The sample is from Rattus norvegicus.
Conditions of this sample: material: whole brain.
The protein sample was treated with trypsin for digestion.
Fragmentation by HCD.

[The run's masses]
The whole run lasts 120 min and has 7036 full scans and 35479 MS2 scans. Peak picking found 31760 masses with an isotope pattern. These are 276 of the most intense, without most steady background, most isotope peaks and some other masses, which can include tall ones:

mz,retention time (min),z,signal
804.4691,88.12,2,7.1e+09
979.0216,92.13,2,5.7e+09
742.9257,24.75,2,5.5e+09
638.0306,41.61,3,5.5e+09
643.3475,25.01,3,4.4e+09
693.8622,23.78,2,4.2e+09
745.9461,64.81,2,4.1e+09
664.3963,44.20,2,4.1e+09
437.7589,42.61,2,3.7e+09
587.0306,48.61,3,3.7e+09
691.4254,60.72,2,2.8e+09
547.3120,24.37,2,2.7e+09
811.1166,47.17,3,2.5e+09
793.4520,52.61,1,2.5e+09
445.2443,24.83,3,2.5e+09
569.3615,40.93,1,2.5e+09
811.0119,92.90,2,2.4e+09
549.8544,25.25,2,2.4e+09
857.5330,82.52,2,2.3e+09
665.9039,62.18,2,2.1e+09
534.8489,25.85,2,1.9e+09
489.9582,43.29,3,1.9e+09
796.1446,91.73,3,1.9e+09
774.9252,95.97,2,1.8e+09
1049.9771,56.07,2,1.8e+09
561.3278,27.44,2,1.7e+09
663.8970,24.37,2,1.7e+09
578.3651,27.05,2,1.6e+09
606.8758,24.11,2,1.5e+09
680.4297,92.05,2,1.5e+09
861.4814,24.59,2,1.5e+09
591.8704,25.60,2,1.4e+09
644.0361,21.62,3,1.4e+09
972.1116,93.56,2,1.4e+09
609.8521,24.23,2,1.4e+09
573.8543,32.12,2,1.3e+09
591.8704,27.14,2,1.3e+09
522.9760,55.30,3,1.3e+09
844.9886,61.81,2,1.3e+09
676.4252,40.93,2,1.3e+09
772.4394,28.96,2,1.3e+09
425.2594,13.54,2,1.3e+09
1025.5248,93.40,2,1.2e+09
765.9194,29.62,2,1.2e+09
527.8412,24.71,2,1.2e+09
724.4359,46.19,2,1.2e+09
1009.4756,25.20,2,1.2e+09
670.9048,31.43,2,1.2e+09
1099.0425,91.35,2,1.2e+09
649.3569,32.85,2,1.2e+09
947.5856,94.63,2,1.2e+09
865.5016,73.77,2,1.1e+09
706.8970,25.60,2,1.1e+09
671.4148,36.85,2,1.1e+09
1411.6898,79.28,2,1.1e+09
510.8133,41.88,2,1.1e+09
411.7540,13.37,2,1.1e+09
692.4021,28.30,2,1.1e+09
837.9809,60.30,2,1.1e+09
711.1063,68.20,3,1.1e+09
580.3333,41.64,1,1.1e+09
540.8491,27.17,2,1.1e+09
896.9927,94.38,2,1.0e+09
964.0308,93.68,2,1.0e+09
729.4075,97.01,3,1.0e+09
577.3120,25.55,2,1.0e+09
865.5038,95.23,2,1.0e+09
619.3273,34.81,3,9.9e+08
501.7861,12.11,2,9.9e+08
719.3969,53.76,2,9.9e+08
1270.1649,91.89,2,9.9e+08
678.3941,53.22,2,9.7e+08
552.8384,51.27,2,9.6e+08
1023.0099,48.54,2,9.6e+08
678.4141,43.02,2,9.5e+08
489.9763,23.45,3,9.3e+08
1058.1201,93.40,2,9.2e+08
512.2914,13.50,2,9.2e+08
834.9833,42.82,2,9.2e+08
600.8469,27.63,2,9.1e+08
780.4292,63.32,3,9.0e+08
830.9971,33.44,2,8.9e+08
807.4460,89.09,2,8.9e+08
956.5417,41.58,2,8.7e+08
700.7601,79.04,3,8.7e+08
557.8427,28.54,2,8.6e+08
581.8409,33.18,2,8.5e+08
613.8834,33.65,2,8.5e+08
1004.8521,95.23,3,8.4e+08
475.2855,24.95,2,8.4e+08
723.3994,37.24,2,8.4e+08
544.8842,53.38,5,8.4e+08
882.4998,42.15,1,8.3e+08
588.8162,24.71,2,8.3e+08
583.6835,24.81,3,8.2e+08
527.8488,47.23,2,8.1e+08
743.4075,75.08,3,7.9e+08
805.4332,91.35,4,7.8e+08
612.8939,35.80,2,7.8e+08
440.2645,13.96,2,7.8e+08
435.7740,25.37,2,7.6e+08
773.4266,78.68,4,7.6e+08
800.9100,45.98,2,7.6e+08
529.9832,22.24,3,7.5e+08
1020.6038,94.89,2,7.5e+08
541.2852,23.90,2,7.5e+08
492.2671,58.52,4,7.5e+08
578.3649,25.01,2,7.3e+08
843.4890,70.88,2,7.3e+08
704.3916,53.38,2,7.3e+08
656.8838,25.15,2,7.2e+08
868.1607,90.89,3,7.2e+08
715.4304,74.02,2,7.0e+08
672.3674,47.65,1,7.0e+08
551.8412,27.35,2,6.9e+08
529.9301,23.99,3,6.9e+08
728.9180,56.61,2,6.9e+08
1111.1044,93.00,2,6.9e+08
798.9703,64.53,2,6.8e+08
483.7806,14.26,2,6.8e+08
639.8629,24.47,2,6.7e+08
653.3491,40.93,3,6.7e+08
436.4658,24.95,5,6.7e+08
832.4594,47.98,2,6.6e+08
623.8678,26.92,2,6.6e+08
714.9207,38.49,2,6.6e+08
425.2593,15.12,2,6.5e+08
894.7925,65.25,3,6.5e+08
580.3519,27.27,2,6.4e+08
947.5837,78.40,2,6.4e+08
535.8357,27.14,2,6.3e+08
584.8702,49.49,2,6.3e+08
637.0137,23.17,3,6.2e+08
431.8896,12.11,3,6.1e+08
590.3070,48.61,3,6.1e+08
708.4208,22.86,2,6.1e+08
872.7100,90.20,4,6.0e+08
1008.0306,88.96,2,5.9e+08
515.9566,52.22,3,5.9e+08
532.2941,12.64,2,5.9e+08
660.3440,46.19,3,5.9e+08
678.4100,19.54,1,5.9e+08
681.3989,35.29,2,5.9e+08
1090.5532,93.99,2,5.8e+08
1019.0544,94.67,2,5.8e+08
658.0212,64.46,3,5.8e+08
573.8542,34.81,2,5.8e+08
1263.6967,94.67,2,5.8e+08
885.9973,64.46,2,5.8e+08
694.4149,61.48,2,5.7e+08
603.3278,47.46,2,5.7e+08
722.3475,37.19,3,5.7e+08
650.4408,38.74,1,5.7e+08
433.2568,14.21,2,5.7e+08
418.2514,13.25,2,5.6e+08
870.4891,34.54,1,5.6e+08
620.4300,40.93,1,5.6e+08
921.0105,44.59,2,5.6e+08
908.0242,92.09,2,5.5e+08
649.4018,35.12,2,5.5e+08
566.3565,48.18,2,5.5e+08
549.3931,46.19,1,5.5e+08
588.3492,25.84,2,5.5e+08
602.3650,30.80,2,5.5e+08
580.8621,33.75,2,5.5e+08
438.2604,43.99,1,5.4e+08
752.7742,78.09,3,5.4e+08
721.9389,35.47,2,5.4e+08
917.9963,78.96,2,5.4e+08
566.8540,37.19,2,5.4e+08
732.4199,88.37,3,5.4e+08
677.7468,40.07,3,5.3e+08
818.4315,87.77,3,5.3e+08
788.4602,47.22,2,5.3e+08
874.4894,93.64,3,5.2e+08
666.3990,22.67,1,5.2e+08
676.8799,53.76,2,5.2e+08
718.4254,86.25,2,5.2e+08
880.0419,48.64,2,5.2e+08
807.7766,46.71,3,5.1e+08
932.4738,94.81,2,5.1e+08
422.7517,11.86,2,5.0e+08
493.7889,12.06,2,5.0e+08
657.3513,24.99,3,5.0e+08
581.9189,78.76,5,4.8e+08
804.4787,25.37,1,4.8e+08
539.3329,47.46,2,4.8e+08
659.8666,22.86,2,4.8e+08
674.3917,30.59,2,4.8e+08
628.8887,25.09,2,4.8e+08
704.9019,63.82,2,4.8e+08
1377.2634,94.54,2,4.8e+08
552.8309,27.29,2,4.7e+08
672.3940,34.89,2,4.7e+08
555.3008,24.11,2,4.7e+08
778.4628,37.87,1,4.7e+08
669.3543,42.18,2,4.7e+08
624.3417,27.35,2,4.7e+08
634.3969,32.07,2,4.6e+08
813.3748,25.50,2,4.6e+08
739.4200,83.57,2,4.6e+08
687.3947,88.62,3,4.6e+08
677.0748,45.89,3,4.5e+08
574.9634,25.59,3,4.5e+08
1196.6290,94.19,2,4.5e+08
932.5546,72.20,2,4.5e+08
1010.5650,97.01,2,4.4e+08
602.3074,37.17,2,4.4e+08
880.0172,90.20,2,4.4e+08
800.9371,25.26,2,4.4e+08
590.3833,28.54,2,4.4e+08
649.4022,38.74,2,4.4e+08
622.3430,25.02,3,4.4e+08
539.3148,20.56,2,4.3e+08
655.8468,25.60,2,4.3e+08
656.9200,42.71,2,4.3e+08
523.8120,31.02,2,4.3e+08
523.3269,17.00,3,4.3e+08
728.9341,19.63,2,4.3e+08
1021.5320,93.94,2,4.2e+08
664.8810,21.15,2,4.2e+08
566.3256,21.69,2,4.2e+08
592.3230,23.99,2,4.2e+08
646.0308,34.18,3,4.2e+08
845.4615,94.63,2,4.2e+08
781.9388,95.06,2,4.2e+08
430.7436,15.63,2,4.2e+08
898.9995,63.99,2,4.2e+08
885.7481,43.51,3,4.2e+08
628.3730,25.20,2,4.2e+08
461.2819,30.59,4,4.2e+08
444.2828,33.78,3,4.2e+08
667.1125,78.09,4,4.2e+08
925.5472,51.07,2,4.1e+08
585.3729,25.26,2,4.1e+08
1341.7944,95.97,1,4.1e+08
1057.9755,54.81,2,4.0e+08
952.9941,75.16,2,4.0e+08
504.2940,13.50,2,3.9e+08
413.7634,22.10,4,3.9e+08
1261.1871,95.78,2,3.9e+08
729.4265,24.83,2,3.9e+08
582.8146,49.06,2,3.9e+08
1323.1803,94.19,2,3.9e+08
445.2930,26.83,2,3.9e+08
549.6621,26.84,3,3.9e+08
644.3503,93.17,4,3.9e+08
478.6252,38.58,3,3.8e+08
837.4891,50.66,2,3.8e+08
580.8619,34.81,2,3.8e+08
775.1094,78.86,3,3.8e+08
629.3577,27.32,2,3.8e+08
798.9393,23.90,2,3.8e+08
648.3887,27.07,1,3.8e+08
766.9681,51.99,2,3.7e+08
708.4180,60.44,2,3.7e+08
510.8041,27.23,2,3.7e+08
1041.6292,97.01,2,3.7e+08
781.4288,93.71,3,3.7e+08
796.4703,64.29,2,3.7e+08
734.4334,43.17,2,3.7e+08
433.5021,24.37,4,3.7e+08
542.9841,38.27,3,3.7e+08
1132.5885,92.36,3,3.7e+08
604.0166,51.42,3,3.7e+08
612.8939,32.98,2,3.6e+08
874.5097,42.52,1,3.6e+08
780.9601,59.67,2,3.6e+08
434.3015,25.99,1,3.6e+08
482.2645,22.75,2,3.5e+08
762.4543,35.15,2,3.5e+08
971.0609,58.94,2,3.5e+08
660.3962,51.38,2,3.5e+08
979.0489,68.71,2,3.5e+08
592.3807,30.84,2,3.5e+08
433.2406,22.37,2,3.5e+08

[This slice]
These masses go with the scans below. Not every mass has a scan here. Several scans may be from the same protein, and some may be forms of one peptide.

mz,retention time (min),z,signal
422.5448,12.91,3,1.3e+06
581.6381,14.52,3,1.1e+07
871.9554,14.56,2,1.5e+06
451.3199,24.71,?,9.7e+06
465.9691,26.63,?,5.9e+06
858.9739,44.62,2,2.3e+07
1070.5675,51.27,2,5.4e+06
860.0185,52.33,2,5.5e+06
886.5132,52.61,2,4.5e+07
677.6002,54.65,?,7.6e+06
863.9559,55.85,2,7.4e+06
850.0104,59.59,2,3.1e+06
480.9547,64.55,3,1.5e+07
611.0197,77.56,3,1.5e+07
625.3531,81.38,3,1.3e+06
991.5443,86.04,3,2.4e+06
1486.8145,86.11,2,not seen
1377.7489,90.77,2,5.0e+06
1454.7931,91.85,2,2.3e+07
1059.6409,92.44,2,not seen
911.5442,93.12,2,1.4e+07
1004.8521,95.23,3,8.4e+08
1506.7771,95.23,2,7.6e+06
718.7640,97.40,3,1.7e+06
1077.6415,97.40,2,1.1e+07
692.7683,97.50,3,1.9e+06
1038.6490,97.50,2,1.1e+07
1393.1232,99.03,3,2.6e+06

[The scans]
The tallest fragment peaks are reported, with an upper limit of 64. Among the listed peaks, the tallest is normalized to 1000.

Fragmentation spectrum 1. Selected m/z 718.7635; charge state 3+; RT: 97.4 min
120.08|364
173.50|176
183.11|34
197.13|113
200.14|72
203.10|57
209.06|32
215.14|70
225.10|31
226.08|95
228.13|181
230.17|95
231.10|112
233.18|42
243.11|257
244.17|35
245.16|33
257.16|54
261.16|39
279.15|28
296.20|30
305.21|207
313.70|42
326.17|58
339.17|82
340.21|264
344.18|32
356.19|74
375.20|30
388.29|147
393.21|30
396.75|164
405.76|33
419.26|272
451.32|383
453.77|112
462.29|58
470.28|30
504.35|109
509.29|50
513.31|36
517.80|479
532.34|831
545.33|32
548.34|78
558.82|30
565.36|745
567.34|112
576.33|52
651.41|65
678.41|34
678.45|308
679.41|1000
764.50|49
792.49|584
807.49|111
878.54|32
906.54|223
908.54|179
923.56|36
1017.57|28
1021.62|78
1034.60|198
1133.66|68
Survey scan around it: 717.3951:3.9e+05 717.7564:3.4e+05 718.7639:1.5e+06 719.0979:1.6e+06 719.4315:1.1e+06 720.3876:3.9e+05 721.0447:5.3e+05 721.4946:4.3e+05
Matched peaks: 120.08: F immonium | 197.13: int(LT-H2O) | 200.14: int(LN-CO) | 203.10: int(TE-CO) | 215.14: int(LT) | 228.13: int(LN) | 231.10: int(TE) | 243.11: int(NQ) | 261.16: int(IF) | 305.21: cleaved tag | 326.17: int(LTE-H2O) | 344.18: int(LTE) | 356.19: int(LNQ) | 375.20: int(FLN) | 419.26: b(1) | 451.32: y(1) | 504.35: a(2) | 532.34: b(2) | 548.34: y(2)-NH3 | 565.36: y(2) | 651.41: a(3) | 678.45: y(3) | 679.41: b(3) | 764.50: a(4) | 792.49: b(4) | 807.49: y(4) | 878.54: a(5) | 906.54: b(5) | 908.54: y(5) | 1017.57: b(6)-NH3 | 1021.62: y(6) | 1034.60: b(6) | 1133.66: b(7)
Suggested sequence: (tmtpro)-NIFLNQVLTEINK(tmtpro)
Conf.: 99%
Runners-up: none found
From: Exocyst complex component 4 (Exoc4, Q62824)

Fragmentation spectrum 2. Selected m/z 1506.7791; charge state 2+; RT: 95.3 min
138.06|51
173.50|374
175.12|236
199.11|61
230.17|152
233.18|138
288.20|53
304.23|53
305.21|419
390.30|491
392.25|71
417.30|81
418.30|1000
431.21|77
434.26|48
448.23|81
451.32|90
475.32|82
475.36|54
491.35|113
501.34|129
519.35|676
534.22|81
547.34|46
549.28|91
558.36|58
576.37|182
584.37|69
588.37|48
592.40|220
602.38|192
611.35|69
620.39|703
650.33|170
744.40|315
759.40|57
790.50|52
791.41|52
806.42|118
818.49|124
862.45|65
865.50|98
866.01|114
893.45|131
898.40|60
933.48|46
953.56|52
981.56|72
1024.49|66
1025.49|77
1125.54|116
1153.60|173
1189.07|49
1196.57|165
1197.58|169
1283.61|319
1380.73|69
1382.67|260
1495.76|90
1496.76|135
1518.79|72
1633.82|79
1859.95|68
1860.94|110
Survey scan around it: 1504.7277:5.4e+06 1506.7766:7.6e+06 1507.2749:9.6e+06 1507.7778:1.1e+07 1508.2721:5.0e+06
Matched peaks: 175.12: y(1) | 199.11: int(TP) | 288.20: y(2) | 305.21: cleaved tag | 390.30: a(1) | 418.30: b(1) | 431.21: y(3)-NH3 | 448.23: y(3) | 491.35: a(2) | 501.34: b(2)-H2O | 519.35: b(2) | 534.22: int(PTYGD) | 549.28: y(4) | 592.40: a(3) | 602.38: b(3)-H2O | 620.39: b(3) | 650.33: y(5) | 790.50: a(5) | 806.42: y(7) | 818.49: b(5) | 893.45: y(8) | 953.56: a(6) | 981.56: b(6) | 1024.49: y(9) | 1025.49: y(9) iso1 | 1125.54: y(10) | 1153.60: b(8) | 1196.57: y(11) | 1197.58: y(11) iso1 | 1283.61: y(12) | 1380.73: b(10) | 1382.67: y(13) | 1495.76: y(14) | 1496.76: y(14) iso1 | 1859.95: y(17) | 1860.94: y(17) iso1
Suggested sequence: (tmtpro)-LTTPTYGDLNHLVSATMSGVTTC(cam)LR
Conf.: 99%
Runners-up: none found
From: Tubulin beta-2A chain (Tubb2a, P85108) (or a close relative)

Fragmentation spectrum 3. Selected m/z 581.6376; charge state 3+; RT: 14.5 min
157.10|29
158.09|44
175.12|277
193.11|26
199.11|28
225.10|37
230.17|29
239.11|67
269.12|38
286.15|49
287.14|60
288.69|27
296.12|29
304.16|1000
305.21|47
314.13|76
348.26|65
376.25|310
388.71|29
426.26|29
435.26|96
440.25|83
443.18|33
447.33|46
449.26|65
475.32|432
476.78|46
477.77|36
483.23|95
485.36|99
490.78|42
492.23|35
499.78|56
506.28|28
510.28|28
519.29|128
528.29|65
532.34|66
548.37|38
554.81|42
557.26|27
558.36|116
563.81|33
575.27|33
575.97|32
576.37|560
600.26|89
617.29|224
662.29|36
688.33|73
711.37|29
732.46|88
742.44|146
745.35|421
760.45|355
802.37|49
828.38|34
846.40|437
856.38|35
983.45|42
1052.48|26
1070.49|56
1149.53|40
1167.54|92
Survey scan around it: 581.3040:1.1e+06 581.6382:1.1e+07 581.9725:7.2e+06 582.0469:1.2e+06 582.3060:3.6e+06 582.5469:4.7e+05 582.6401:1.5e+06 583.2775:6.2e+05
Matched peaks: 158.09: y(1)-NH3 | 175.12: y(1) | 199.11: int(TP) | 225.10: int(SH) | 239.11: int(HT) | 286.15: y(2)-H2O | 287.14: y(2)-NH3 | 296.12: int(PTD-H2O) | 304.16: y(2) | 305.21: cleaved tag | 314.13: int(PTD) | 348.26: a(1) | 376.25: b(1) | 440.25: b(6)-H2O(2+) | 443.18: int(PTDE) | 447.33: a(2) | 449.26: b(6)(2+) | 475.32: b(2) | 483.23: y(9)-H2O(2+) | 490.78: b(7)-H2O(2+) | 492.23: y(9)(2+) | 499.78: b(7)(2+) | 519.29: b(8)-H2O(2+) | 528.29: b(8)(2+) | 548.37: a(3) | 554.81: b(9)-H2O(2+) | 558.36: b(3)-H2O | 563.81: b(9)(2+) | 575.27: y(11)-H2O(2+) | 576.37: b(3) | 600.26: y(5)-NH3 | 617.29: y(5) | 688.33: y(6) | 711.37: b(12)-H2O(2+) | 732.46: a(5) | 742.44: b(5)-H2O | 745.35: y(7) | 760.45: b(5) | 828.38: y(8)-H2O | 846.40: y(8) | 983.45: y(9) | 1052.48: y(10)-H2O | 1070.49: y(10) | 1149.53: y(11)-H2O | 1167.54: y(11)
Suggested sequence: (tmtpro)-AVTPSHTGAPTDER
Conf.: 99%
Runners-up: none found
From: 1-phosphatidylinositol-4-phosphate 5-kinase (Pip5k1c, F1M8H6)

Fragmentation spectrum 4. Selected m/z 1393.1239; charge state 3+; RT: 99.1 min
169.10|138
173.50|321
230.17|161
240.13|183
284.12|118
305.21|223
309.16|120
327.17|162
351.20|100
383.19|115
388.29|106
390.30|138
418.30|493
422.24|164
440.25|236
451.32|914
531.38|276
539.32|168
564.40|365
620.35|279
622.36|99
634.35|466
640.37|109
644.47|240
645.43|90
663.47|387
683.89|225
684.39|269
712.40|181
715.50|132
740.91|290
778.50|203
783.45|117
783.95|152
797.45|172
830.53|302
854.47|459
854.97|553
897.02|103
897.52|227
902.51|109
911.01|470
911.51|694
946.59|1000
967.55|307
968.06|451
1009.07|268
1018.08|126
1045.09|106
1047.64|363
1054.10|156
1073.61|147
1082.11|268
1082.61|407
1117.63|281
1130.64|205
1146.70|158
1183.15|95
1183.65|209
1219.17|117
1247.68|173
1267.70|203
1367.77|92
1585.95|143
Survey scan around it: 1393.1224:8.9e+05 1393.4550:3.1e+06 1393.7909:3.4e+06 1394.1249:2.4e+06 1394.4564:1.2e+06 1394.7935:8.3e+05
Matched peaks: 169.10: int(PA) | 240.13: int(PAA) | 284.12: int(PAD) | 305.21: cleaved tag | 327.17: int(PAAS) | 383.19: int(PADV) | 390.30: a(1) | 418.30: b(1) | 440.25: int(PAASL) | 451.32: y(1) | 531.38: b(2) | 539.32: int(PAASLV) | 564.40: y(2) | 634.35: b(9)(2+) | 644.47: b(3) | 663.47: y(3) | 683.89: b(10)(2+) | 684.39: b(10)(2+) iso1 | 712.40: b(11)(2+) | 715.50: b(4) | 740.91: b(12)(2+) | 778.50: y(4) | 797.45: b(13)(2+) | 830.53: b(5) | 854.47: b(14)(2+) | 854.97: b(14)(2+) iso1 | 902.51: b(15)-NH3(2+) | 911.01: b(15)(2+) | 911.51: b(15)(2+) iso1 | 946.59: y(6) | 967.55: b(16)(2+) | 968.06: b(16)(2+) iso1 | 1009.07: b(17)-H2O(2+) | 1018.08: b(17)(2+) | 1045.09: b(18)-NH3(2+) | 1047.64: y(7) | 1073.61: b(7) | 1082.11: b(19)(2+) | 1082.61: b(19)(2+) iso1 | 1117.63: b(20)(2+) | 1130.64: b(8) | 1146.70: y(8) | 1183.15: b(21)(2+) | 1183.65: b(21)(2+) iso1 | 1267.70: b(9) | 1585.95: y(13)
Suggested sequence: (tmtpro)-LLLADENGHVGGINLLTAGAMAGVPAASLVTPADVIK(tmtpro)
Conf.: 99%
Runners-up: none found
From: Electrogenic aspartate/glutamate antiporter SLC25A12, mitochondrial (Slc25a12, F1LX07)

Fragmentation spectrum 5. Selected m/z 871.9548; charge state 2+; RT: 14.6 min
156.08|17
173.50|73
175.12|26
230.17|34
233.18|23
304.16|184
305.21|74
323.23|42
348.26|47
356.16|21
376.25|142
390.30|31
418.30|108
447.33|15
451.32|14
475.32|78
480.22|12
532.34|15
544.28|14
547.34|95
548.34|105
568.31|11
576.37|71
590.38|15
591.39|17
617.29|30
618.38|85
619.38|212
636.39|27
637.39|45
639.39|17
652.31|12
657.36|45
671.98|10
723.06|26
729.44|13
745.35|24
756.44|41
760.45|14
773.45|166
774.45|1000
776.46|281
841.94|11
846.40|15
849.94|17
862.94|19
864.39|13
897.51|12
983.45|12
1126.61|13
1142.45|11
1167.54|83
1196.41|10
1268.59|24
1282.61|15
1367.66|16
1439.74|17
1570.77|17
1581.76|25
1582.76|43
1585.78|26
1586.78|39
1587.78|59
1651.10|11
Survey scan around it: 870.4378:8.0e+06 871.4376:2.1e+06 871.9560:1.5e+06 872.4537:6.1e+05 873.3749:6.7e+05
The same neutral mass as scan 3, in a different charge state and at about the same time. Shared peaks include scan 3's b(5), y(1), y(2), y(5), y(7), y(8), y(9) and y(11).
Matched peaks: 175.12: y(1) | 304.16: y(2) | 305.21: cleaved tag | 348.26: a(1) | 376.25: b(1) | 447.33: a(2) | 475.32: b(2) | 480.22: int(PSHTG) | 576.37: b(3) | 617.29: y(5) | 745.35: y(7) | 760.45: b(5) | 846.40: y(8) | 862.94: precursor-H2O(2+) | 897.51: b(6) | 983.45: y(9) | 1126.61: b(9) | 1167.54: y(11) | 1268.59: y(12) | 1367.66: y(13) | 1439.74: b(12)
Suggested sequence: (tmtpro)-AVTPSHTGAPTDER
Conf.: 99%
Runners-up: none found
From: 1-phosphatidylinositol-4-phosphate 5-kinase (Pip5k1c, F1M8H6)

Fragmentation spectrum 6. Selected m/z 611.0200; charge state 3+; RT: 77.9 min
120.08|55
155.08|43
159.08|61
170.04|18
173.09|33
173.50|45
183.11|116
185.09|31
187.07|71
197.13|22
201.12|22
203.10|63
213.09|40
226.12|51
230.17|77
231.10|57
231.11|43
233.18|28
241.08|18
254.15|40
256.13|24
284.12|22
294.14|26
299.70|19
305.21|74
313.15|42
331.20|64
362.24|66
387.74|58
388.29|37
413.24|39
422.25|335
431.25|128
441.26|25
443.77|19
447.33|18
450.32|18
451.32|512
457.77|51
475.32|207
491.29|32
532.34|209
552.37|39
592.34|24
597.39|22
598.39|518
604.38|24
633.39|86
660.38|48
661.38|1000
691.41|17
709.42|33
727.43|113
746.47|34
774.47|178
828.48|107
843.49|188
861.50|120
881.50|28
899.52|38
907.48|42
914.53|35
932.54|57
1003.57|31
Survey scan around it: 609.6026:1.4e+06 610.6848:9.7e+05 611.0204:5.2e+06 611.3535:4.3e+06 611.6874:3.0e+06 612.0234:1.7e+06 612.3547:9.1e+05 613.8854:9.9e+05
Matched peaks: 120.08: F immonium | 155.08: int(AT-H2O) | 159.08: int(SA) | 173.09: int(AT) | 183.11: int(IS-H2O) | 187.07: int(GE) | 201.12: int(IS) | 203.10: int(TE-CO) | 213.09: int(TE-H2O) | 231.10: int(TE) | 299.70: y(2)(2+) | 305.21: cleaved tag | 362.24: b(1) | 441.26: y(5)-H2O(2+) | 447.33: a(2) | 451.32: y(1) | 475.32: b(2) | 532.34: b(3) | 598.39: y(2) | 633.39: a(4) | 661.38: b(4) | 709.42: y(3)-H2O | 727.43: y(3) | 746.47: a(5) | 774.47: b(5) | 828.48: y(4) | 843.49: b(6)-H2O | 861.50: b(6) | 881.50: y(5)-H2O | 899.52: y(5) | 914.53: b(7)-H2O | 932.54: b(7) | 1003.57: b(8)
Suggested sequence: (tmtpro)-GLGEISAATEFK(tmtpro)
Conf.: 99%
Runners-up: none found
From: Neural cell adhesion molecule 1 (Ncam1, P13596)

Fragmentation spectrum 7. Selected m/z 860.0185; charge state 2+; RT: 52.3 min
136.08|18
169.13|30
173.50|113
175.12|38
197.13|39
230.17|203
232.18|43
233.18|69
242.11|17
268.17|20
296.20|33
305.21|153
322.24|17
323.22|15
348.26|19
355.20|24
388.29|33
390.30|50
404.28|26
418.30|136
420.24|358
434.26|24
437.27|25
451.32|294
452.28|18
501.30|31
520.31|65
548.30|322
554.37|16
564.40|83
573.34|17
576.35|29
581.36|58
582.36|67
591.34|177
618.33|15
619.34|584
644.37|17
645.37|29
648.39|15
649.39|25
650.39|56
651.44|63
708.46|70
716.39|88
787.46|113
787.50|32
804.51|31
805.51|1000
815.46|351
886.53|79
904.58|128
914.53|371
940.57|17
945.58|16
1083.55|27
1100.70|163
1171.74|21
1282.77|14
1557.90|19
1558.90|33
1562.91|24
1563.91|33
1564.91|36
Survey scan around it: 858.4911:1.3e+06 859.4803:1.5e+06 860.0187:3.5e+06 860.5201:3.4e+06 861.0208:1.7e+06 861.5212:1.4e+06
Matched peaks: 169.13: int(PV-CO) | 197.13: int(PV) | 242.11: int(PGS) | 268.17: int(APV) | 296.20: int(PVV) | 305.21: cleaved tag | 355.20: int(PGSL) | 420.24: b(1) | 451.32: y(1) | 520.31: a(2) | 548.30: b(2) | 564.40: y(2) | 591.34: a(3) | 619.34: b(3) | 651.44: y(3) | 708.46: y(4) | 716.39: b(4) | 787.46: a(5) | 787.50: y(5)-H2O | 805.51: y(5) | 815.46: b(5) | 886.53: a(6) | 904.58: y(6) | 914.53: b(6) | 1100.70: y(8) | 1171.74: y(9) | 1282.77: y(10)-NH3
Suggested sequence: (tmtpro)-DQAPVVPGSLK(tmtpro)
Conf.: 99%
Runners-up: none found
From: Microtubule-associated protein 6 (Map6, Q63560)

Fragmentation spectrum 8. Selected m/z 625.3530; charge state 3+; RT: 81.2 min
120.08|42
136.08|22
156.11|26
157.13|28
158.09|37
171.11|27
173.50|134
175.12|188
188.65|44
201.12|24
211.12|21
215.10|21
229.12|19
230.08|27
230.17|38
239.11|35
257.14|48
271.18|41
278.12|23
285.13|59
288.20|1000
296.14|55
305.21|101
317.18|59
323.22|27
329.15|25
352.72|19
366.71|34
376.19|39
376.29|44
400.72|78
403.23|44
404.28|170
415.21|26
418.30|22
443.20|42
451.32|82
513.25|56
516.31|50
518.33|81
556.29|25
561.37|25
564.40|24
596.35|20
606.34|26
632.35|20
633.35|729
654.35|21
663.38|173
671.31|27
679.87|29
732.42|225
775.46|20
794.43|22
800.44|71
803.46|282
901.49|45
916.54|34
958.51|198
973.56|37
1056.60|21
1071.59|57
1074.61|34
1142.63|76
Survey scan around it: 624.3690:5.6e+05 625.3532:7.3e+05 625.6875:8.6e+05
Matched peaks: 120.08: F immonium | 158.09: y(1)-NH3 | 171.11: int(VA) | 175.12: y(1) | 201.12: int(ID-CO) | 211.12: int(TH-CO) | 215.10: int(DV) | 229.12: int(ID) | 230.08: int(ND) | 239.11: int(TH) | 257.14: int(HF-CO) | 271.18: y(2)-NH3 | 278.12: int(GTH-H2O) | 285.13: int(HF) | 288.20: y(2) | 296.14: int(GTH) | 305.21: cleaved tag | 329.15: int(NDV) | 376.19: int(FID) | 376.29: a(1) | 400.72: y(6)(2+) | 403.23: y(3) | 404.28: b(1) | 443.20: int(GTHF) | 513.25: int(HFID) | 516.31: y(4) | 518.33: b(2) | 606.34: b(9)(2+) | 633.35: b(3) | 663.38: y(5) | 679.87: b(10)(2+) | 732.42: b(4) | 775.46: a(5) | 800.44: y(6) | 803.46: b(5) | 901.49: y(7) | 916.54: b(6) | 958.51: y(8) | 973.56: b(7) | 1056.60: b(8)-H2O | 1071.59: y(9) | 1074.61: b(8) | 1142.63: y(10)
Suggested sequence: (tmtpro)-VNDVAIGTHFIDLR
Conf.: 99%
Runners-up: none found
From: Otoferlin (Otof, Q9ERC5)

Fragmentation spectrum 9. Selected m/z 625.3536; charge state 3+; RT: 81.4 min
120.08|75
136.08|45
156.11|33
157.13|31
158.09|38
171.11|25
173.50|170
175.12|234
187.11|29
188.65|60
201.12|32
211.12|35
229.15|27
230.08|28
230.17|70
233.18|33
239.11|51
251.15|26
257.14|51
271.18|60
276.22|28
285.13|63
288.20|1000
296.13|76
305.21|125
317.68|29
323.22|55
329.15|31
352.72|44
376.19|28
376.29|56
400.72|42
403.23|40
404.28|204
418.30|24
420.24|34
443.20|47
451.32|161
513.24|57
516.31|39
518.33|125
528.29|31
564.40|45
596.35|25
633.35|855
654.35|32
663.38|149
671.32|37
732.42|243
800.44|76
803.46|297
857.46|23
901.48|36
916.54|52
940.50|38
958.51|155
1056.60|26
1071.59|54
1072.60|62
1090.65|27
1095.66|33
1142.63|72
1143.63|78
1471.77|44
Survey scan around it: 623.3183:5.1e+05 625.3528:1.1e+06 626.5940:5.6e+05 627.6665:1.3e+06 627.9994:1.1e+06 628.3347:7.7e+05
The same precursor as scan 8 and at about the same time. The peaks in common include scan 8's y(4), y(5), y(6), y(6)(2+), y(7), y(8), y(9) and y(10).
Matched peaks: 120.08: F immonium | 158.09: y(1)-NH3 | 171.11: int(VA) | 175.12: y(1) | 211.12: int(TH-CO) | 230.08: int(ND) | 239.11: int(TH) | 257.14: int(HF-CO) | 271.18: y(2)-NH3 | 285.13: int(HF) | 288.20: y(2) | 296.13: int(GTH) | 305.21: cleaved tag | 329.15: int(NDV) | 376.19: int(FID) | 376.29: a(1) | 400.72: y(6)(2+) | 403.23: y(3) | 404.28: b(1) | 443.20: int(GTHF) | 513.24: int(HFID) | 516.31: y(4) | 518.33: b(2) | 633.35: b(3) | 663.38: y(5) | 732.42: b(4) | 800.44: y(6) | 803.46: b(5) | 901.48: y(7) | 916.54: b(6) | 940.50: y(8)-H2O | 958.51: y(8) | 1056.60: b(8)-H2O | 1071.59: y(9) | 1072.60: y(9) iso1 | 1142.63: y(10) | 1143.63: y(10) iso1
Suggested sequence: (tmtpro)-VNDVAIGTHFIDLR
Conf.: 99%
Runners-up: none found
From: Otoferlin (Otof, Q9ERC5)

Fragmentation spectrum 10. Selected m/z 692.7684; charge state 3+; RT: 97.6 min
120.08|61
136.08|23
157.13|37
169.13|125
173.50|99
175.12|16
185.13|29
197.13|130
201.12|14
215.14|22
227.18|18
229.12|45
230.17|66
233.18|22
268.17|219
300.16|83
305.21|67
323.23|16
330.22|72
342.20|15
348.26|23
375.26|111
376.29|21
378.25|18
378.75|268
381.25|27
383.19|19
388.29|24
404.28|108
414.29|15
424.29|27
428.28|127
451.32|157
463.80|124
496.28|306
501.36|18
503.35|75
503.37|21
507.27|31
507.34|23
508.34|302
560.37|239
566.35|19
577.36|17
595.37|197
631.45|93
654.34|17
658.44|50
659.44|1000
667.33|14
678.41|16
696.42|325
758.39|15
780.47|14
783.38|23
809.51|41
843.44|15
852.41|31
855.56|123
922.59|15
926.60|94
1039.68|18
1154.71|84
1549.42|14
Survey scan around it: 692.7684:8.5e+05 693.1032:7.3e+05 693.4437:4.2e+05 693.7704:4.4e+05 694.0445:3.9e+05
Matched peaks: 157.13: int(AL-CO) | 169.13: int(VP-CO) | 185.13: int(AL) | 197.13: int(VP) | 201.12: int(LD-CO) | 215.14: int(IT) | 227.18: int(LI) | 229.12: int(LD) | 268.17: int(PVA) | 300.16: int(ALD) | 305.21: cleaved tag | 342.20: int(LDL) | 376.29: a(1) | 381.25: int(PVAL) | 404.28: b(1) | 451.32: y(1) | 496.28: int(PVALD) | 503.35: b(2) | 508.34: y(2) | 560.37: b(3) | 577.36: y(3)-H2O | 595.37: y(3) | 631.45: a(4) | 659.44: b(4) | 678.41: y(4)-H2O | 696.42: y(4) | 809.51: y(5) | 855.56: b(6) | 922.59: y(6) | 926.60: b(7) | 1039.68: b(8) | 1154.71: b(9)
Suggested sequence: (tmtpro)-VVGVPVALDLITSGK(tmtpro)
Conf.: 99%
Runners-up: none found
From: Peroxisomal bifunctional enzyme (Ehhadh, P07896)

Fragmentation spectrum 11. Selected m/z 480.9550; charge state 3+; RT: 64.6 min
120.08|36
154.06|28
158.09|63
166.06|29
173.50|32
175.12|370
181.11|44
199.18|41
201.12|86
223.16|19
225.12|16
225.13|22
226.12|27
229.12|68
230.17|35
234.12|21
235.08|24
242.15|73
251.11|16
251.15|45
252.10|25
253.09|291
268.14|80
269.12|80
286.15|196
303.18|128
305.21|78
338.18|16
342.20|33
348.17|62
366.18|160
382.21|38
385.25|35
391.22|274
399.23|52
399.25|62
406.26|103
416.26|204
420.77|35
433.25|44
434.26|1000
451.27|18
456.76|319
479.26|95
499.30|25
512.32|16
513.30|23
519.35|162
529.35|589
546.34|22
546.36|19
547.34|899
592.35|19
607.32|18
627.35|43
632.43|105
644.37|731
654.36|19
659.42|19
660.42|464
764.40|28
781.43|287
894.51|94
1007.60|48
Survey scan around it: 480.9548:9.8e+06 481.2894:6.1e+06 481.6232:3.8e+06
Matched peaks: 158.09: y(1)-NH3 | 175.12: y(1) | 201.12: int(DI-CO) | 223.16: int(LH-CO) | 229.12: int(DI) | 242.15: int(IQ) | 251.15: int(LH) | 253.09: int(HD) | 286.15: y(2)-NH3 | 303.18: y(2) | 305.21: cleaved tag | 342.20: int(DII) | 366.18: int(LHD) | 391.22: y(6)(2+) | 399.23: y(3)-NH3 | 399.25: b(4)(2+) | 406.26: a(1) | 416.26: y(3) | 434.26: b(1) | 456.76: b(5)(2+) | 479.26: int(LLHD) | 512.32: y(4)-NH3 | 513.30: b(6)(2+) | 519.35: a(2) | 529.35: y(4) | 547.34: b(2) | 627.35: y(5)-NH3 | 632.43: a(3) | 644.37: y(5) | 660.42: b(3) | 764.40: y(6)-NH3 | 781.43: y(6) | 894.51: y(7) | 1007.60: y(8)
Suggested sequence: (tmtpro)-ELLHDIIQR
Conf.: 99%
Runners-up: none found
From: Tumor necrosis factor alpha-induced protein 8 (Tnfaip8, D4A9G3)

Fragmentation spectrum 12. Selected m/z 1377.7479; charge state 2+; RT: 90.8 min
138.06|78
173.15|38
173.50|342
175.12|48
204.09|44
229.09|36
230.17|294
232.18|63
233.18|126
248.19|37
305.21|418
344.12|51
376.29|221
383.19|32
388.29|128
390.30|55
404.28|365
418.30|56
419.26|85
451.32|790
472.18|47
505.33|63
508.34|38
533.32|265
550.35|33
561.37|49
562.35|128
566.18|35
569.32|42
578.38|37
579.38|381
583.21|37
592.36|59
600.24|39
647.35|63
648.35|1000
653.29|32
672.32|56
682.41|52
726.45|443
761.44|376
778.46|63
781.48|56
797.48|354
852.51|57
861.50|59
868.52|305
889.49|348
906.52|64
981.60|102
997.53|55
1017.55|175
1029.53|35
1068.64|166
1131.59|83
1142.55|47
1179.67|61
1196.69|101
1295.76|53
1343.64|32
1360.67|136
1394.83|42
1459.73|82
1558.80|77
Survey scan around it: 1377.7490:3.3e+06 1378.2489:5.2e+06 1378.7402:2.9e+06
Matched peaks: 229.09: int(NN) | 305.21: cleaved tag | 344.12: int(NND) | 376.29: a(1) | 404.28: b(1) | 451.32: y(1) | 472.18: int(QNND) | 505.33: a(2) | 533.32: b(2) | 561.37: y(2)-H2O | 562.35: y(2)-NH3 | 579.38: y(2) | 648.35: b(3) | 726.45: y(3) | 761.44: b(4) | 797.48: y(4) | 861.50: a(5) | 868.52: y(5) | 889.49: b(5) | 981.60: y(6) | 997.53: y(15)(2+) | 1017.55: b(6) | 1068.64: y(7) | 1131.59: b(7) | 1179.67: y(8)-NH3 | 1196.69: y(8) | 1295.76: y(9) | 1343.64: b(9)-NH3 | 1360.67: b(9) | 1394.83: y(10) | 1459.73: b(10) | 1558.80: b(11)
Suggested sequence: (tmtpro)-VEDIQQNNDVVQSLAAFQK(tmtpro)
Conf.: 99%
Runners-up: none found
From: Bifunctional apoptosis regulator (Bfar, Q5PQN2)

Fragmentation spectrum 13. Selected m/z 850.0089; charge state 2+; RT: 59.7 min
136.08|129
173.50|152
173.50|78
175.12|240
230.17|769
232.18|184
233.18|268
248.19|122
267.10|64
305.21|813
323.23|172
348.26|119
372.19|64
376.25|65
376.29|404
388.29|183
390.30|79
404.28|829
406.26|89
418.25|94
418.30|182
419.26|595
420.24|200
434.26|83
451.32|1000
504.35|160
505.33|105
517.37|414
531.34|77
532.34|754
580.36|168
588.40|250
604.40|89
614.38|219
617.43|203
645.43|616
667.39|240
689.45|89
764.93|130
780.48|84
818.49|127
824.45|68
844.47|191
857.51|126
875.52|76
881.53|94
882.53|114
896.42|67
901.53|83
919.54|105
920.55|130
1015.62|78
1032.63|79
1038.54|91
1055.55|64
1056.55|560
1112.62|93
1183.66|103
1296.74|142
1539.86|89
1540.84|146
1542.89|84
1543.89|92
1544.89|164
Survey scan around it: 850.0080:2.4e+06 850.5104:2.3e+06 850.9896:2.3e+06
Matched peaks: 305.21: cleaved tag | 376.29: a(1) | 404.28: b(1) | 451.32: y(1) | 517.37: b(2) | 580.36: y(2) | 588.40: b(3) | 667.39: y(3) | 689.45: b(4) | 780.48: y(4) | 818.49: b(5) | 881.53: y(5) | 901.53: b(6)-H2O | 919.54: b(6) | 1032.63: b(7)
Suggested sequence: (tmtpro)-VLATETLSEK(tmtpro)
Conf.: 99%
Runners-up: none found
From: RNA ligase 1 (Q6AXM9)
Apparently also in the isolation window: (tmtpro)-NLLPDTEYK(tmtpro) (2+), giving 532.34: b(2) | 614.38: y(2) | 645.43: b(3) | 844.47: y(4) | 857.51: b(5) | 1056.55: y(6)

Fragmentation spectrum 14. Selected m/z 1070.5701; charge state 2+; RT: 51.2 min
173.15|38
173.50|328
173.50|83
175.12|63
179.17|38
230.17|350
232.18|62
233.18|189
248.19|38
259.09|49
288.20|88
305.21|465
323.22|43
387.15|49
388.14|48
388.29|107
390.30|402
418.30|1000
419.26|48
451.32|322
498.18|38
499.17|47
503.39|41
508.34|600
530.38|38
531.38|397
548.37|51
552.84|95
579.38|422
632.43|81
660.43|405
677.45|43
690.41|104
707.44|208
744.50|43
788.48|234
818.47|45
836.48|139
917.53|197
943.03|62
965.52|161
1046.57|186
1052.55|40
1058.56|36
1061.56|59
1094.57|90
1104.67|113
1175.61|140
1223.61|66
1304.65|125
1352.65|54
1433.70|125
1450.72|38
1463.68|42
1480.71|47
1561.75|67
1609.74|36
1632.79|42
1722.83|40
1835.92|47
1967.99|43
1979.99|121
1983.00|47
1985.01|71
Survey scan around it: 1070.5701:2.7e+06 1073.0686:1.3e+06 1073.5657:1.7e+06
Matched peaks: 259.09: int(EE) | 305.21: cleaved tag | 387.15: int(EQE) | 388.14: int(EEE) | 390.30: a(1) | 418.30: b(1) | 451.32: y(1) | 503.39: a(2) | 508.34: y(2) | 531.38: b(2) | 579.38: y(3) | 632.43: a(3) | 660.43: b(3) | 690.41: y(4)-NH3 | 707.44: y(4) | 788.48: b(4) | 818.47: y(5)-H2O | 836.48: y(5) | 917.53: b(5) | 965.52: y(6) | 1046.57: b(6) | 1061.56: precursor-H2O(2+) | 1094.57: y(7) | 1175.61: b(7) | 1223.61: y(8) | 1304.65: b(8) | 1352.65: y(9) | 1433.70: b(9) | 1463.68: y(10)-NH3 | 1480.71: y(10) | 1561.75: b(10) | 1609.74: y(11) | 1632.79: b(11) | 1722.83: y(12)
Suggested sequence: (tmtpro)-ILEQEEEEEQAGK(tmtpro)
Conf.: 99%
Runners-up: none found
From: Arsenite-resistance protein 2 (Srrt, A0A8I6AM26)

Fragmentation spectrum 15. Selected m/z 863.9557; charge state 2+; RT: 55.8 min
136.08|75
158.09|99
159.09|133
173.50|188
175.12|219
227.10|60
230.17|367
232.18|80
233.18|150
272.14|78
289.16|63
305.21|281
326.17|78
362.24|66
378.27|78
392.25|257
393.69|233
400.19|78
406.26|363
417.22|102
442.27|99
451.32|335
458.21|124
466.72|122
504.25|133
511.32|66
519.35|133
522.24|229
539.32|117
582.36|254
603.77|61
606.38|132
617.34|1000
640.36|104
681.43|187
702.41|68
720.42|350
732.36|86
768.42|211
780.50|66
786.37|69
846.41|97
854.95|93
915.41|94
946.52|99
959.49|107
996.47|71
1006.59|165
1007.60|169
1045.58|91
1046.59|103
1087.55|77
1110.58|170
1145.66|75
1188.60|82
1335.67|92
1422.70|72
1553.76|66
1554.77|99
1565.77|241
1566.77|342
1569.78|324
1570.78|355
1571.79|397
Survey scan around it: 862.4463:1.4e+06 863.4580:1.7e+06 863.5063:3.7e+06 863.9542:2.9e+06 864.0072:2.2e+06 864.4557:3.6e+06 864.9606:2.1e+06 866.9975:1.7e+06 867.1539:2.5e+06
Matched peaks: 158.09: y(1)-NH3 | 175.12: y(1) | 272.14: y(3)-NH3 | 289.16: y(3) | 305.21: cleaved tag | 392.25: b(1) | 400.19: y(5)-NH3 | 417.22: y(5) | 504.25: y(6) | 511.32: a(2) | 539.32: b(2) | 617.34: y(7) | 640.36: b(3) | 732.36: y(8) | 768.42: b(4) | 846.41: y(9) | 854.95: precursor-H2O(2+) | 959.49: y(10) | 1087.55: y(11) | 1110.58: b(7) | 1188.60: y(12) | 1335.67: y(13)
Suggested sequence: (tmtpro)-SFTQLNDLSGAGGR
Conf.: 99%
Runners-up: none found
From: Voltage-dependent T-type calcium channel subunit alpha-1G (Cacna1g, O54898)
Apparently also in the isolation window: (tmtpro)-TISNPEVVMK(tmtpro) (2+), giving 451.32: y(1) | 519.35: b(2) | 582.36: y(2) | 606.38: b(3) | 681.43: y(3) | 720.42: b(4) | 780.50: y(4) | 946.52: b(6) | 1006.59: y(6) | 1045.58: b(7)

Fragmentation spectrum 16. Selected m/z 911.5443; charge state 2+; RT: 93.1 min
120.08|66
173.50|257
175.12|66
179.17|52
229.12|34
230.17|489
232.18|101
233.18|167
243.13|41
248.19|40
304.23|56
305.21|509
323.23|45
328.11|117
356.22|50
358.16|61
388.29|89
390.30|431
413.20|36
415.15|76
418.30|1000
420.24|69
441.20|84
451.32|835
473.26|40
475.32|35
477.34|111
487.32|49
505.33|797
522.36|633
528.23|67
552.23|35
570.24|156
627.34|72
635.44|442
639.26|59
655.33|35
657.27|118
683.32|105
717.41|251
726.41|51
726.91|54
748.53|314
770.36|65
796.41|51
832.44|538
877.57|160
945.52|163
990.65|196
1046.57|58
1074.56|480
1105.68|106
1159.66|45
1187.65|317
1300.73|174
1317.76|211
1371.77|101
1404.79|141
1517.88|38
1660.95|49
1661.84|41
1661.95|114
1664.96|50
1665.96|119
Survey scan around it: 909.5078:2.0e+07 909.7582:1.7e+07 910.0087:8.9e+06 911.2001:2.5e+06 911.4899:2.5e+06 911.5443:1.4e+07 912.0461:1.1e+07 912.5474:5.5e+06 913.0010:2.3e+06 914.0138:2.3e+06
Matched peaks: 229.12: int(DL) | 243.13: int(LE) | 305.21: cleaved tag | 328.11: int(PDD) | 356.22: int(LEL) | 358.16: int(DLE) | 390.30: a(1) | 415.15: int(SPDD) | 418.30: b(1) | 441.20: int(PDDL) | 451.32: y(1) | 477.34: a(2) | 487.32: b(2)-H2O | 505.33: b(2) | 522.36: y(2) | 570.24: int(PDDLE) | 635.44: y(3) | 683.32: int(PDDLEL) | 717.41: b(4) | 748.53: y(4) | 832.44: b(5) | 877.57: y(5) | 945.52: b(6) | 990.65: y(6) | 1046.57: a(7) | 1074.56: b(7) | 1105.68: y(7) | 1159.66: a(8) | 1187.65: b(8) | 1300.73: b(9) | 1317.76: y(9) | 1371.77: b(10) | 1404.79: y(10)
Suggested sequence: (tmtpro)-LSPDDLELLAK(tmtpro)
Conf.: 99%
Runners-up: none found
From: Ecotropic viral integration site 5 (Evi5, A0A8I5ZM01)

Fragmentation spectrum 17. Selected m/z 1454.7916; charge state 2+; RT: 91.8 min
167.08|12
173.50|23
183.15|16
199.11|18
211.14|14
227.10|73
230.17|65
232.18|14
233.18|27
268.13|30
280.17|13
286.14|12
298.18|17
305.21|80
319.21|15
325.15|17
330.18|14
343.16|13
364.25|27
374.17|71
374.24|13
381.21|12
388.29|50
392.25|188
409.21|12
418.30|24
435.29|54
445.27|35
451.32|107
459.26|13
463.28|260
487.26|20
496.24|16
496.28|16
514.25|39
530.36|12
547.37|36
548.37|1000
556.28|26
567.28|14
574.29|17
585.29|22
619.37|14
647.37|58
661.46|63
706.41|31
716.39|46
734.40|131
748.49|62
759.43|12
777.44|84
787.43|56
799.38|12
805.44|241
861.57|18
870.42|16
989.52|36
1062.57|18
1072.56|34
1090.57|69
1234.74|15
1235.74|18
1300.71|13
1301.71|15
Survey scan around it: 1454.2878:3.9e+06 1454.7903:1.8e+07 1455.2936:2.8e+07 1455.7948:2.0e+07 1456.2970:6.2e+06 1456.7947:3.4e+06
Matched peaks: 183.15: int(PL-CO) | 199.11: int(TP) | 211.14: int(PL) | 227.10: int(PE) | 268.13: int(PST-H2O) | 280.17: int(PLS-H2O) | 286.14: int(PST) | 298.18: int(PLS) | 305.21: cleaved tag | 343.16: int(APSS) | 364.25: a(1) | 374.17: int(PEF) | 392.25: b(1) | 435.29: a(2) | 445.27: b(2)-H2O | 451.32: y(1) | 463.28: b(2) | 487.26: int(PEFL) | 496.28: int(PSTPL) | 514.25: int(PLSTD) | 530.36: y(2)-H2O | 548.37: y(2) | 574.29: int(PEFLS) | 585.29: int(PLSTDA) | 619.37: a(4) | 647.37: b(4) | 661.46: y(3) | 706.41: a(5) | 716.39: b(5)-H2O | 734.40: b(5) | 748.49: y(4) | 777.44: a(6) | 787.43: b(6)-H2O | 805.44: b(6) | 861.57: y(5) | 989.52: b(8) | 1062.57: a(9) | 1072.56: b(9)-H2O | 1090.57: b(9) | 1234.74: y(8) | 1235.74: y(8) iso1 | 1300.71: b(11) | 1301.71: b(11) iso1
Suggested sequence: (tmtpro)-SAPSSAPSTPLSTDAPEFLSIPK(tmtpro)
Conf.: 99%
Runners-up: none found
From: Phosphatidylinositol transfer protein, cytoplasmic 1 (Pitpnc1, A0A8I6A182)

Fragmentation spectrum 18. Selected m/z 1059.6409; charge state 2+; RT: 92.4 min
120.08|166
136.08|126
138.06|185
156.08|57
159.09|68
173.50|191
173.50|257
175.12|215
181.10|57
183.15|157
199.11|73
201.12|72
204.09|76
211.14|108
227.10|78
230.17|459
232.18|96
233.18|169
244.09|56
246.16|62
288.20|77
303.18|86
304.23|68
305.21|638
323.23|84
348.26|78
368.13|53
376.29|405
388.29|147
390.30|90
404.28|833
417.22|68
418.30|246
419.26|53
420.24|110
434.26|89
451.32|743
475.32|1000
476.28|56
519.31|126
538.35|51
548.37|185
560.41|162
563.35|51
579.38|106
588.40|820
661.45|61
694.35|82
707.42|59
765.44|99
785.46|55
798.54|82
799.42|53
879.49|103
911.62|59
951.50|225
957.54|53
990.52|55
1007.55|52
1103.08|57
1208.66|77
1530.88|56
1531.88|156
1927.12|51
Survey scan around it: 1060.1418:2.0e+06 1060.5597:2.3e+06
Matched peaks: 183.15: int(IP-CO) | 201.12: int(LS) | 211.14: int(IP) | 305.21: cleaved tag | 376.29: a(1) | 404.28: b(1) | 451.32: y(1) | 475.32: b(2) | 560.41: a(3) | 579.38: y(2) | 588.40: b(3) | 765.44: y(4) | 798.54: b(5) | 879.49: y(5) | 911.62: b(6) | 990.52: y(6)-NH3 | 1007.55: y(6) | 1530.88: y(11)
Suggested sequence: (tmtpro)-VAIPLLSIQNGEQK(tmtpro)
Conf.: 99%
Runners-up: none found
From: Multiple C2 and transmembrane domain-containing protein 1 (Mctp1, D4ABL6)

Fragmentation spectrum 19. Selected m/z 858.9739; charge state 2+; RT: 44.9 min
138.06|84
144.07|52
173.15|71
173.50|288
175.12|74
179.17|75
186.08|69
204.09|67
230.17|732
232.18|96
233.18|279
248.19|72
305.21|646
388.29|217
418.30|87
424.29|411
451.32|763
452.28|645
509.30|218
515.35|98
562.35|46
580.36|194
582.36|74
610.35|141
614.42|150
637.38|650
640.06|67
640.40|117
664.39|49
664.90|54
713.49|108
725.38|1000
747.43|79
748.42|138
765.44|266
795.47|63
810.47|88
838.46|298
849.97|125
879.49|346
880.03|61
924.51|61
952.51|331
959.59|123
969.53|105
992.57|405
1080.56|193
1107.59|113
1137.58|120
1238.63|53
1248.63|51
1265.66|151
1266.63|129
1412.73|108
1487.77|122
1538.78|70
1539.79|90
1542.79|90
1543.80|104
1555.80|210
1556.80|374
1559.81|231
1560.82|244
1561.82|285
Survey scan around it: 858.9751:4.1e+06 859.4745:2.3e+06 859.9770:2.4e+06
Matched peaks: 305.21: cleaved tag | 424.29: a(1) | 451.32: y(1) | 452.28: b(1) | 509.30: b(2) | 562.35: y(2)-H2O | 580.36: y(2) | 582.36: a(3) | 610.35: b(3) | 637.38: y(3) | 725.38: b(4) | 747.43: y(4)-H2O | 748.42: y(4)-NH3 | 765.44: y(4) | 810.47: a(5) | 838.46: b(5) | 849.97: precursor-H2O(2+) | 879.49: y(5) | 924.51: a(6) | 952.51: b(6) | 992.57: y(6) | 1080.56: b(7) | 1107.59: y(7) | 1137.58: b(8) | 1238.63: a(9) | 1265.66: y(9) | 1266.63: b(9)
Suggested sequence: (tmtpro)-FGTDLNQGEK(tmtpro)
Conf.: 99%
Runners-up: none found
From: Striatin 4 (Strn4, A0A8I6AK86)

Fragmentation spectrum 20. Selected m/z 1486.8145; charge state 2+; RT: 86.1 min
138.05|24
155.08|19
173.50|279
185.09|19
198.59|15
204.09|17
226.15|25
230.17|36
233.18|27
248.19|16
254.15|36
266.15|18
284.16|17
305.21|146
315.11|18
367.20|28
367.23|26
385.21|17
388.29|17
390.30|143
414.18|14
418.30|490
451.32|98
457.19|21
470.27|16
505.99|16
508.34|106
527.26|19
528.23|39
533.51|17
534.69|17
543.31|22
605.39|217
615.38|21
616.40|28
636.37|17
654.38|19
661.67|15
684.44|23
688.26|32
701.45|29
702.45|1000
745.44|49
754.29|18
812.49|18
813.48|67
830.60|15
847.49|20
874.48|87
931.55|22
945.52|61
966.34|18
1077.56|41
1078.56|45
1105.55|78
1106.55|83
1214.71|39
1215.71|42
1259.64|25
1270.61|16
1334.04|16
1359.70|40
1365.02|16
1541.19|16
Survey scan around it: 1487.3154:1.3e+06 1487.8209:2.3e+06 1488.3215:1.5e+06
Matched peaks: 155.08: int(PG) | 185.09: int(PS) | 254.15: int(PGV) | 266.15: int(PSV-H2O) | 284.16: int(PSV) | 305.21: cleaved tag | 315.11: int(C(cam)PG) | 367.23: int(PGVL) | 385.21: int(SVTP) | 390.30: a(1) | 414.18: int(C(cam)PGV) | 418.30: b(1) | 451.32: y(1) | 457.19: int(PTEE) | 508.34: y(2) | 528.23: int(PTEEA) | 605.39: y(3) | 616.40: b(3) | 684.44: y(4)-H2O | 688.26: int(PTEEAC(cam)) | 702.45: y(4) | 745.44: b(4) | 813.48: y(5)-NH3 | 874.48: b(5) | 931.55: y(6) | 945.52: b(6) | 1077.56: a(7) | 1078.56: a(7) iso1 | 1105.55: b(7) | 1106.55: b(7) iso1 | 1214.71: y(9) | 1215.71: y(9) iso1 | 1259.64: b(9)
Suggested sequence: (tmtpro)-LPTEEAC(cam)PGVLSVTPSVTQPPGK(tmtpro)
Conf.: 99%
Runners-up: none found
From: A-kinase anchor protein 1, mitochondrial (Akap1, O88884)

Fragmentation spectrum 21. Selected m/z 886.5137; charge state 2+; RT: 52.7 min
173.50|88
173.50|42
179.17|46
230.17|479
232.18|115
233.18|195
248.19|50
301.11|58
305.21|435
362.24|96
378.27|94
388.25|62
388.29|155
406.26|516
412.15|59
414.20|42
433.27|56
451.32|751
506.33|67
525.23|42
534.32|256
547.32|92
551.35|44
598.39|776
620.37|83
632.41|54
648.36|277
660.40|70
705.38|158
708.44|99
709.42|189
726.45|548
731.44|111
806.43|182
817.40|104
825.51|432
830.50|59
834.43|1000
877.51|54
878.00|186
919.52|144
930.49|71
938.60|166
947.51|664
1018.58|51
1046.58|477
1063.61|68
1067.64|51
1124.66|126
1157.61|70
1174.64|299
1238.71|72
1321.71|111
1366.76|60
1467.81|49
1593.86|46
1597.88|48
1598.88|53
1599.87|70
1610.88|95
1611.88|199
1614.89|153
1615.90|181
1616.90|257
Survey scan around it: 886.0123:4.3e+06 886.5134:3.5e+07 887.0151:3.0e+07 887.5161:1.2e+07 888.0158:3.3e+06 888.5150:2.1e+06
Matched peaks: 301.11: int(NGE) | 305.21: cleaved tag | 378.27: a(1) | 406.26: b(1) | 414.20: int(NGEI) | 451.32: y(1) | 506.33: a(2) | 534.32: b(2) | 598.39: y(2) | 620.37: a(3) | 648.36: b(3) | 705.38: b(4) | 708.44: y(3)-H2O | 709.42: y(3)-NH3 | 726.45: y(3) | 806.43: a(5) | 817.40: b(5)-NH3 | 825.51: y(4) | 834.43: b(5) | 877.51: precursor-H2O(2+) | 878.00: precursor-NH3(2+) | 919.52: a(6) | 930.49: b(6)-NH3 | 938.60: y(5) | 947.51: b(6) | 1018.58: a(7) | 1046.58: b(7) | 1067.64: y(6) | 1124.66: y(7) | 1157.61: b(8)-NH3 | 1174.64: b(8) | 1238.71: y(8) | 1321.71: b(9) | 1366.76: y(9)
Suggested sequence: (tmtpro)-TQNGEIVQFK(tmtpro)
Conf.: 99%
Runners-up: none found
From: Disco-interacting protein 2 homolog B (Dip2b, A0ABK0M0J6)

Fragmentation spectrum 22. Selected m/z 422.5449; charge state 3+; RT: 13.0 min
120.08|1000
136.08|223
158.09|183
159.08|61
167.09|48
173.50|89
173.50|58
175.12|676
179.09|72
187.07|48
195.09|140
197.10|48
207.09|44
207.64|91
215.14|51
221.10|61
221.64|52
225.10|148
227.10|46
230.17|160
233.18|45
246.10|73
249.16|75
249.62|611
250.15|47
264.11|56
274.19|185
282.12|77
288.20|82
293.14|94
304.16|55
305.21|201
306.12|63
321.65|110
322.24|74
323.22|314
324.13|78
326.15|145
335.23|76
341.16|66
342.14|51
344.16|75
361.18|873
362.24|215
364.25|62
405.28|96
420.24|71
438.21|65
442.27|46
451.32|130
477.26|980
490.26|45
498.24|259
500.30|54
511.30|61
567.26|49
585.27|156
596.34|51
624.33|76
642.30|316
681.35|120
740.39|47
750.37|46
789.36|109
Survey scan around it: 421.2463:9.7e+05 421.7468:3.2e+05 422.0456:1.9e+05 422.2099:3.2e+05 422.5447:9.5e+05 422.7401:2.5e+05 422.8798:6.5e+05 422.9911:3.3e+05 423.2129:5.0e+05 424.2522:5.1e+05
Matched peaks: 120.08: F immonium | 158.09: y(1)-NH3 | 159.08: int(GE-CO) | 167.09: int(HG-CO) | 175.12: y(1) | 187.07: int(GE) | 195.09: int(HG) | 197.10: int(SH-CO) | 207.09: int(SH-H2O) | 225.10: int(SH) | 249.62: y(4)(2+) | 264.11: int(GSH-H2O) | 282.12: int(GSH) | 293.14: y(5)(2+) | 304.16: y(2) | 305.21: cleaved tag | 306.12: int(HGE-H2O) | 321.65: y(6)(2+) | 324.13: int(HGE) | 344.16: y(3)-NH3 | 361.18: y(3) | 362.24: b(1) | 477.26: b(2) | 498.24: y(4) | 567.26: y(5)-H2O | 585.27: y(5) | 596.34: a(3) | 624.33: b(3) | 642.30: y(6) | 681.35: b(4) | 750.37: b(5)-H2O | 789.36: y(7)
Suggested sequence: (tmtpro)-GDFGSHGER
Conf.: 99%
Runners-up: none found
From: Transcription factor 20 (Tcf20, A0A8I5YBI4)

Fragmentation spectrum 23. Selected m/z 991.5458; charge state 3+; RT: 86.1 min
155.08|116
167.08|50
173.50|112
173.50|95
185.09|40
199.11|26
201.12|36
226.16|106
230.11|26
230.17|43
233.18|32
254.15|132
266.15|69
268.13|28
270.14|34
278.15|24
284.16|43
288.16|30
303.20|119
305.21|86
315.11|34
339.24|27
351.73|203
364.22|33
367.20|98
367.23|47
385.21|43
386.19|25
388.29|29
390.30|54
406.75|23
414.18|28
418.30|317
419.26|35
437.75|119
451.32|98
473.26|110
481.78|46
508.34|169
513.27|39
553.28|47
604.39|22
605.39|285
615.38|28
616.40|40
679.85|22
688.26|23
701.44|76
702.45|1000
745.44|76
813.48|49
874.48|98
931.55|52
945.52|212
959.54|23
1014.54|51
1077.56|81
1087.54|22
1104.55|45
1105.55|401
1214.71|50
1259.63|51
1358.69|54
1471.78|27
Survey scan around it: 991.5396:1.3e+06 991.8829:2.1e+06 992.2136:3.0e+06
The same neutral mass as scan 20, in a different charge state and at about the same time. Recurring here: scan 20's b(7), b(9), y(1), y(2), y(3), y(4), y(6) and y(9).
Matched peaks: 155.08: int(PG) | 167.08: int(PS-H2O) | 185.09: int(PS) | 199.11: int(PT) | 201.12: int(LS) | 230.11: int(TQ) | 254.15: int(PGV) | 266.15: int(PSV-H2O) | 270.14: int(SVT-H2O) | 284.16: int(PSV) | 288.16: int(SVT) | 303.20: y(3)(2+) | 305.21: cleaved tag | 315.11: int(C(cam)PG) | 351.73: y(4)(2+) | 367.23: int(PGVL) | 385.21: int(SVTP) | 390.30: a(1) | 414.18: int(C(cam)PGV) | 418.30: b(1) | 451.32: y(1) | 508.34: y(2) | 513.27: int(PSVTQ) | 605.39: y(3) | 616.40: b(3) | 688.26: int(PTEEAC(cam)) | 702.45: y(4) | 745.44: b(4) | 813.48: y(5)-NH3 | 874.48: b(5) | 931.55: y(6) | 945.52: b(6) | 1077.56: a(7) | 1087.54: b(7)-H2O | 1105.55: b(7) | 1214.71: y(9) | 1259.63: b(9) | 1358.69: b(10) | 1471.78: b(11)
Suggested sequence: (tmtpro)-LPTEEAC(cam)PGVLSVTPSVTQPPGK(tmtpro)
Conf.: 99%
Runners-up: none found
From: A-kinase anchor protein 1, mitochondrial (Akap1, O88884)

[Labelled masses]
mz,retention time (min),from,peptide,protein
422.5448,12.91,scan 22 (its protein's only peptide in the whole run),(tmtpro)-GDFGSHGER,Tcf20 (rests on one peptide)
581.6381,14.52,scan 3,(tmtpro)-AVTPSHTGAPTDER,Pip5k1c
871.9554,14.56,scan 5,(tmtpro)-AVTPSHTGAPTDER,Pip5k1c
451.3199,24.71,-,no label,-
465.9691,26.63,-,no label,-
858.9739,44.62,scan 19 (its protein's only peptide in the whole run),(tmtpro)-FGTDLNQGEK(tmtpro),Strn4 (rests on one peptide)
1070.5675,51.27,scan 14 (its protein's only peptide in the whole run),(tmtpro)-ILEQEEEEEQAGK(tmtpro),Srrt (rests on one peptide)
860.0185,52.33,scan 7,(tmtpro)-DQAPVVPGSLK(tmtpro),Map6
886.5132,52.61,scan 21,(tmtpro)-TQNGEIVQFK(tmtpro),Dip2b
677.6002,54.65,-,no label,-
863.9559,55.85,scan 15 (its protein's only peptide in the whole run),(tmtpro)-SFTQLNDLSGAGGR,Cacna1g (rests on one peptide)
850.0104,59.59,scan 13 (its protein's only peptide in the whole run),(tmtpro)-VLATETLSEK(tmtpro),RNA ligase 1 (Q6AXM9) (rests on one peptide)
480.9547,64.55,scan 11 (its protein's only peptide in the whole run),(tmtpro)-ELLHDIIQR,Tnfaip8 (rests on one peptide)
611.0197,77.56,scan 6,(tmtpro)-GLGEISAATEFK(tmtpro),Ncam1
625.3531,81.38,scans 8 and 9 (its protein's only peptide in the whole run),(tmtpro)-VNDVAIGTHFIDLR,Otof (rests on one peptide)
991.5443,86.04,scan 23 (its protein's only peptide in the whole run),(tmtpro)-LPTEEAC(cam)PGVLSVTPSVTQPPGK(tmtpro),Akap1 (rests on one peptide)
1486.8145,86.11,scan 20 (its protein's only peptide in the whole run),(tmtpro)-LPTEEAC(cam)PGVLSVTPSVTQPPGK(tmtpro),Akap1 (rests on one peptide)
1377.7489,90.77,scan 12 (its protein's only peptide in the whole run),(tmtpro)-VEDIQQNNDVVQSLAAFQK(tmtpro),Bfar (rests on one peptide)
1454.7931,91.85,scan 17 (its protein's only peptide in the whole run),(tmtpro)-SAPSSAPSTPLSTDAPEFLSIPK(tmtpro),Pitpnc1 (rests on one peptide)
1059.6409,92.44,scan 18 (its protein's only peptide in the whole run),(tmtpro)-VAIPLLSIQNGEQK(tmtpro),Mctp1 (rests on one peptide)
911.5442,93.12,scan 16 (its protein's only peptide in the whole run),(tmtpro)-LSPDDLELLAK(tmtpro),Evi5 (rests on one peptide)
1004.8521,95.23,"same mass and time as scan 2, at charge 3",(tmtpro)-LTTPTYGDLNHLVSATMSGVTTC(cam)LR,Tubb2a (or a close relative)
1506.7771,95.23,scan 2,(tmtpro)-LTTPTYGDLNHLVSATMSGVTTC(cam)LR,Tubb2a (or a close relative)
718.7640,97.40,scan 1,(tmtpro)-NIFLNQVLTEINK(tmtpro),Exoc4
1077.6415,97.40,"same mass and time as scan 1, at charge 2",(tmtpro)-NIFLNQVLTEINK(tmtpro),Exoc4
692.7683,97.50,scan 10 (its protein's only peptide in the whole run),(tmtpro)-VVGVPVALDLITSGK(tmtpro),Ehhadh (rests on one peptide)
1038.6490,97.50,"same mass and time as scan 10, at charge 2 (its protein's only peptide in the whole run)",(tmtpro)-VVGVPVALDLITSGK(tmtpro),Ehhadh (rests on one peptide)
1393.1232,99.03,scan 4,(tmtpro)-LLLADENGHVGGINLLTAGAMAGVPAASLVTPADVIK(tmtpro),Slc25a12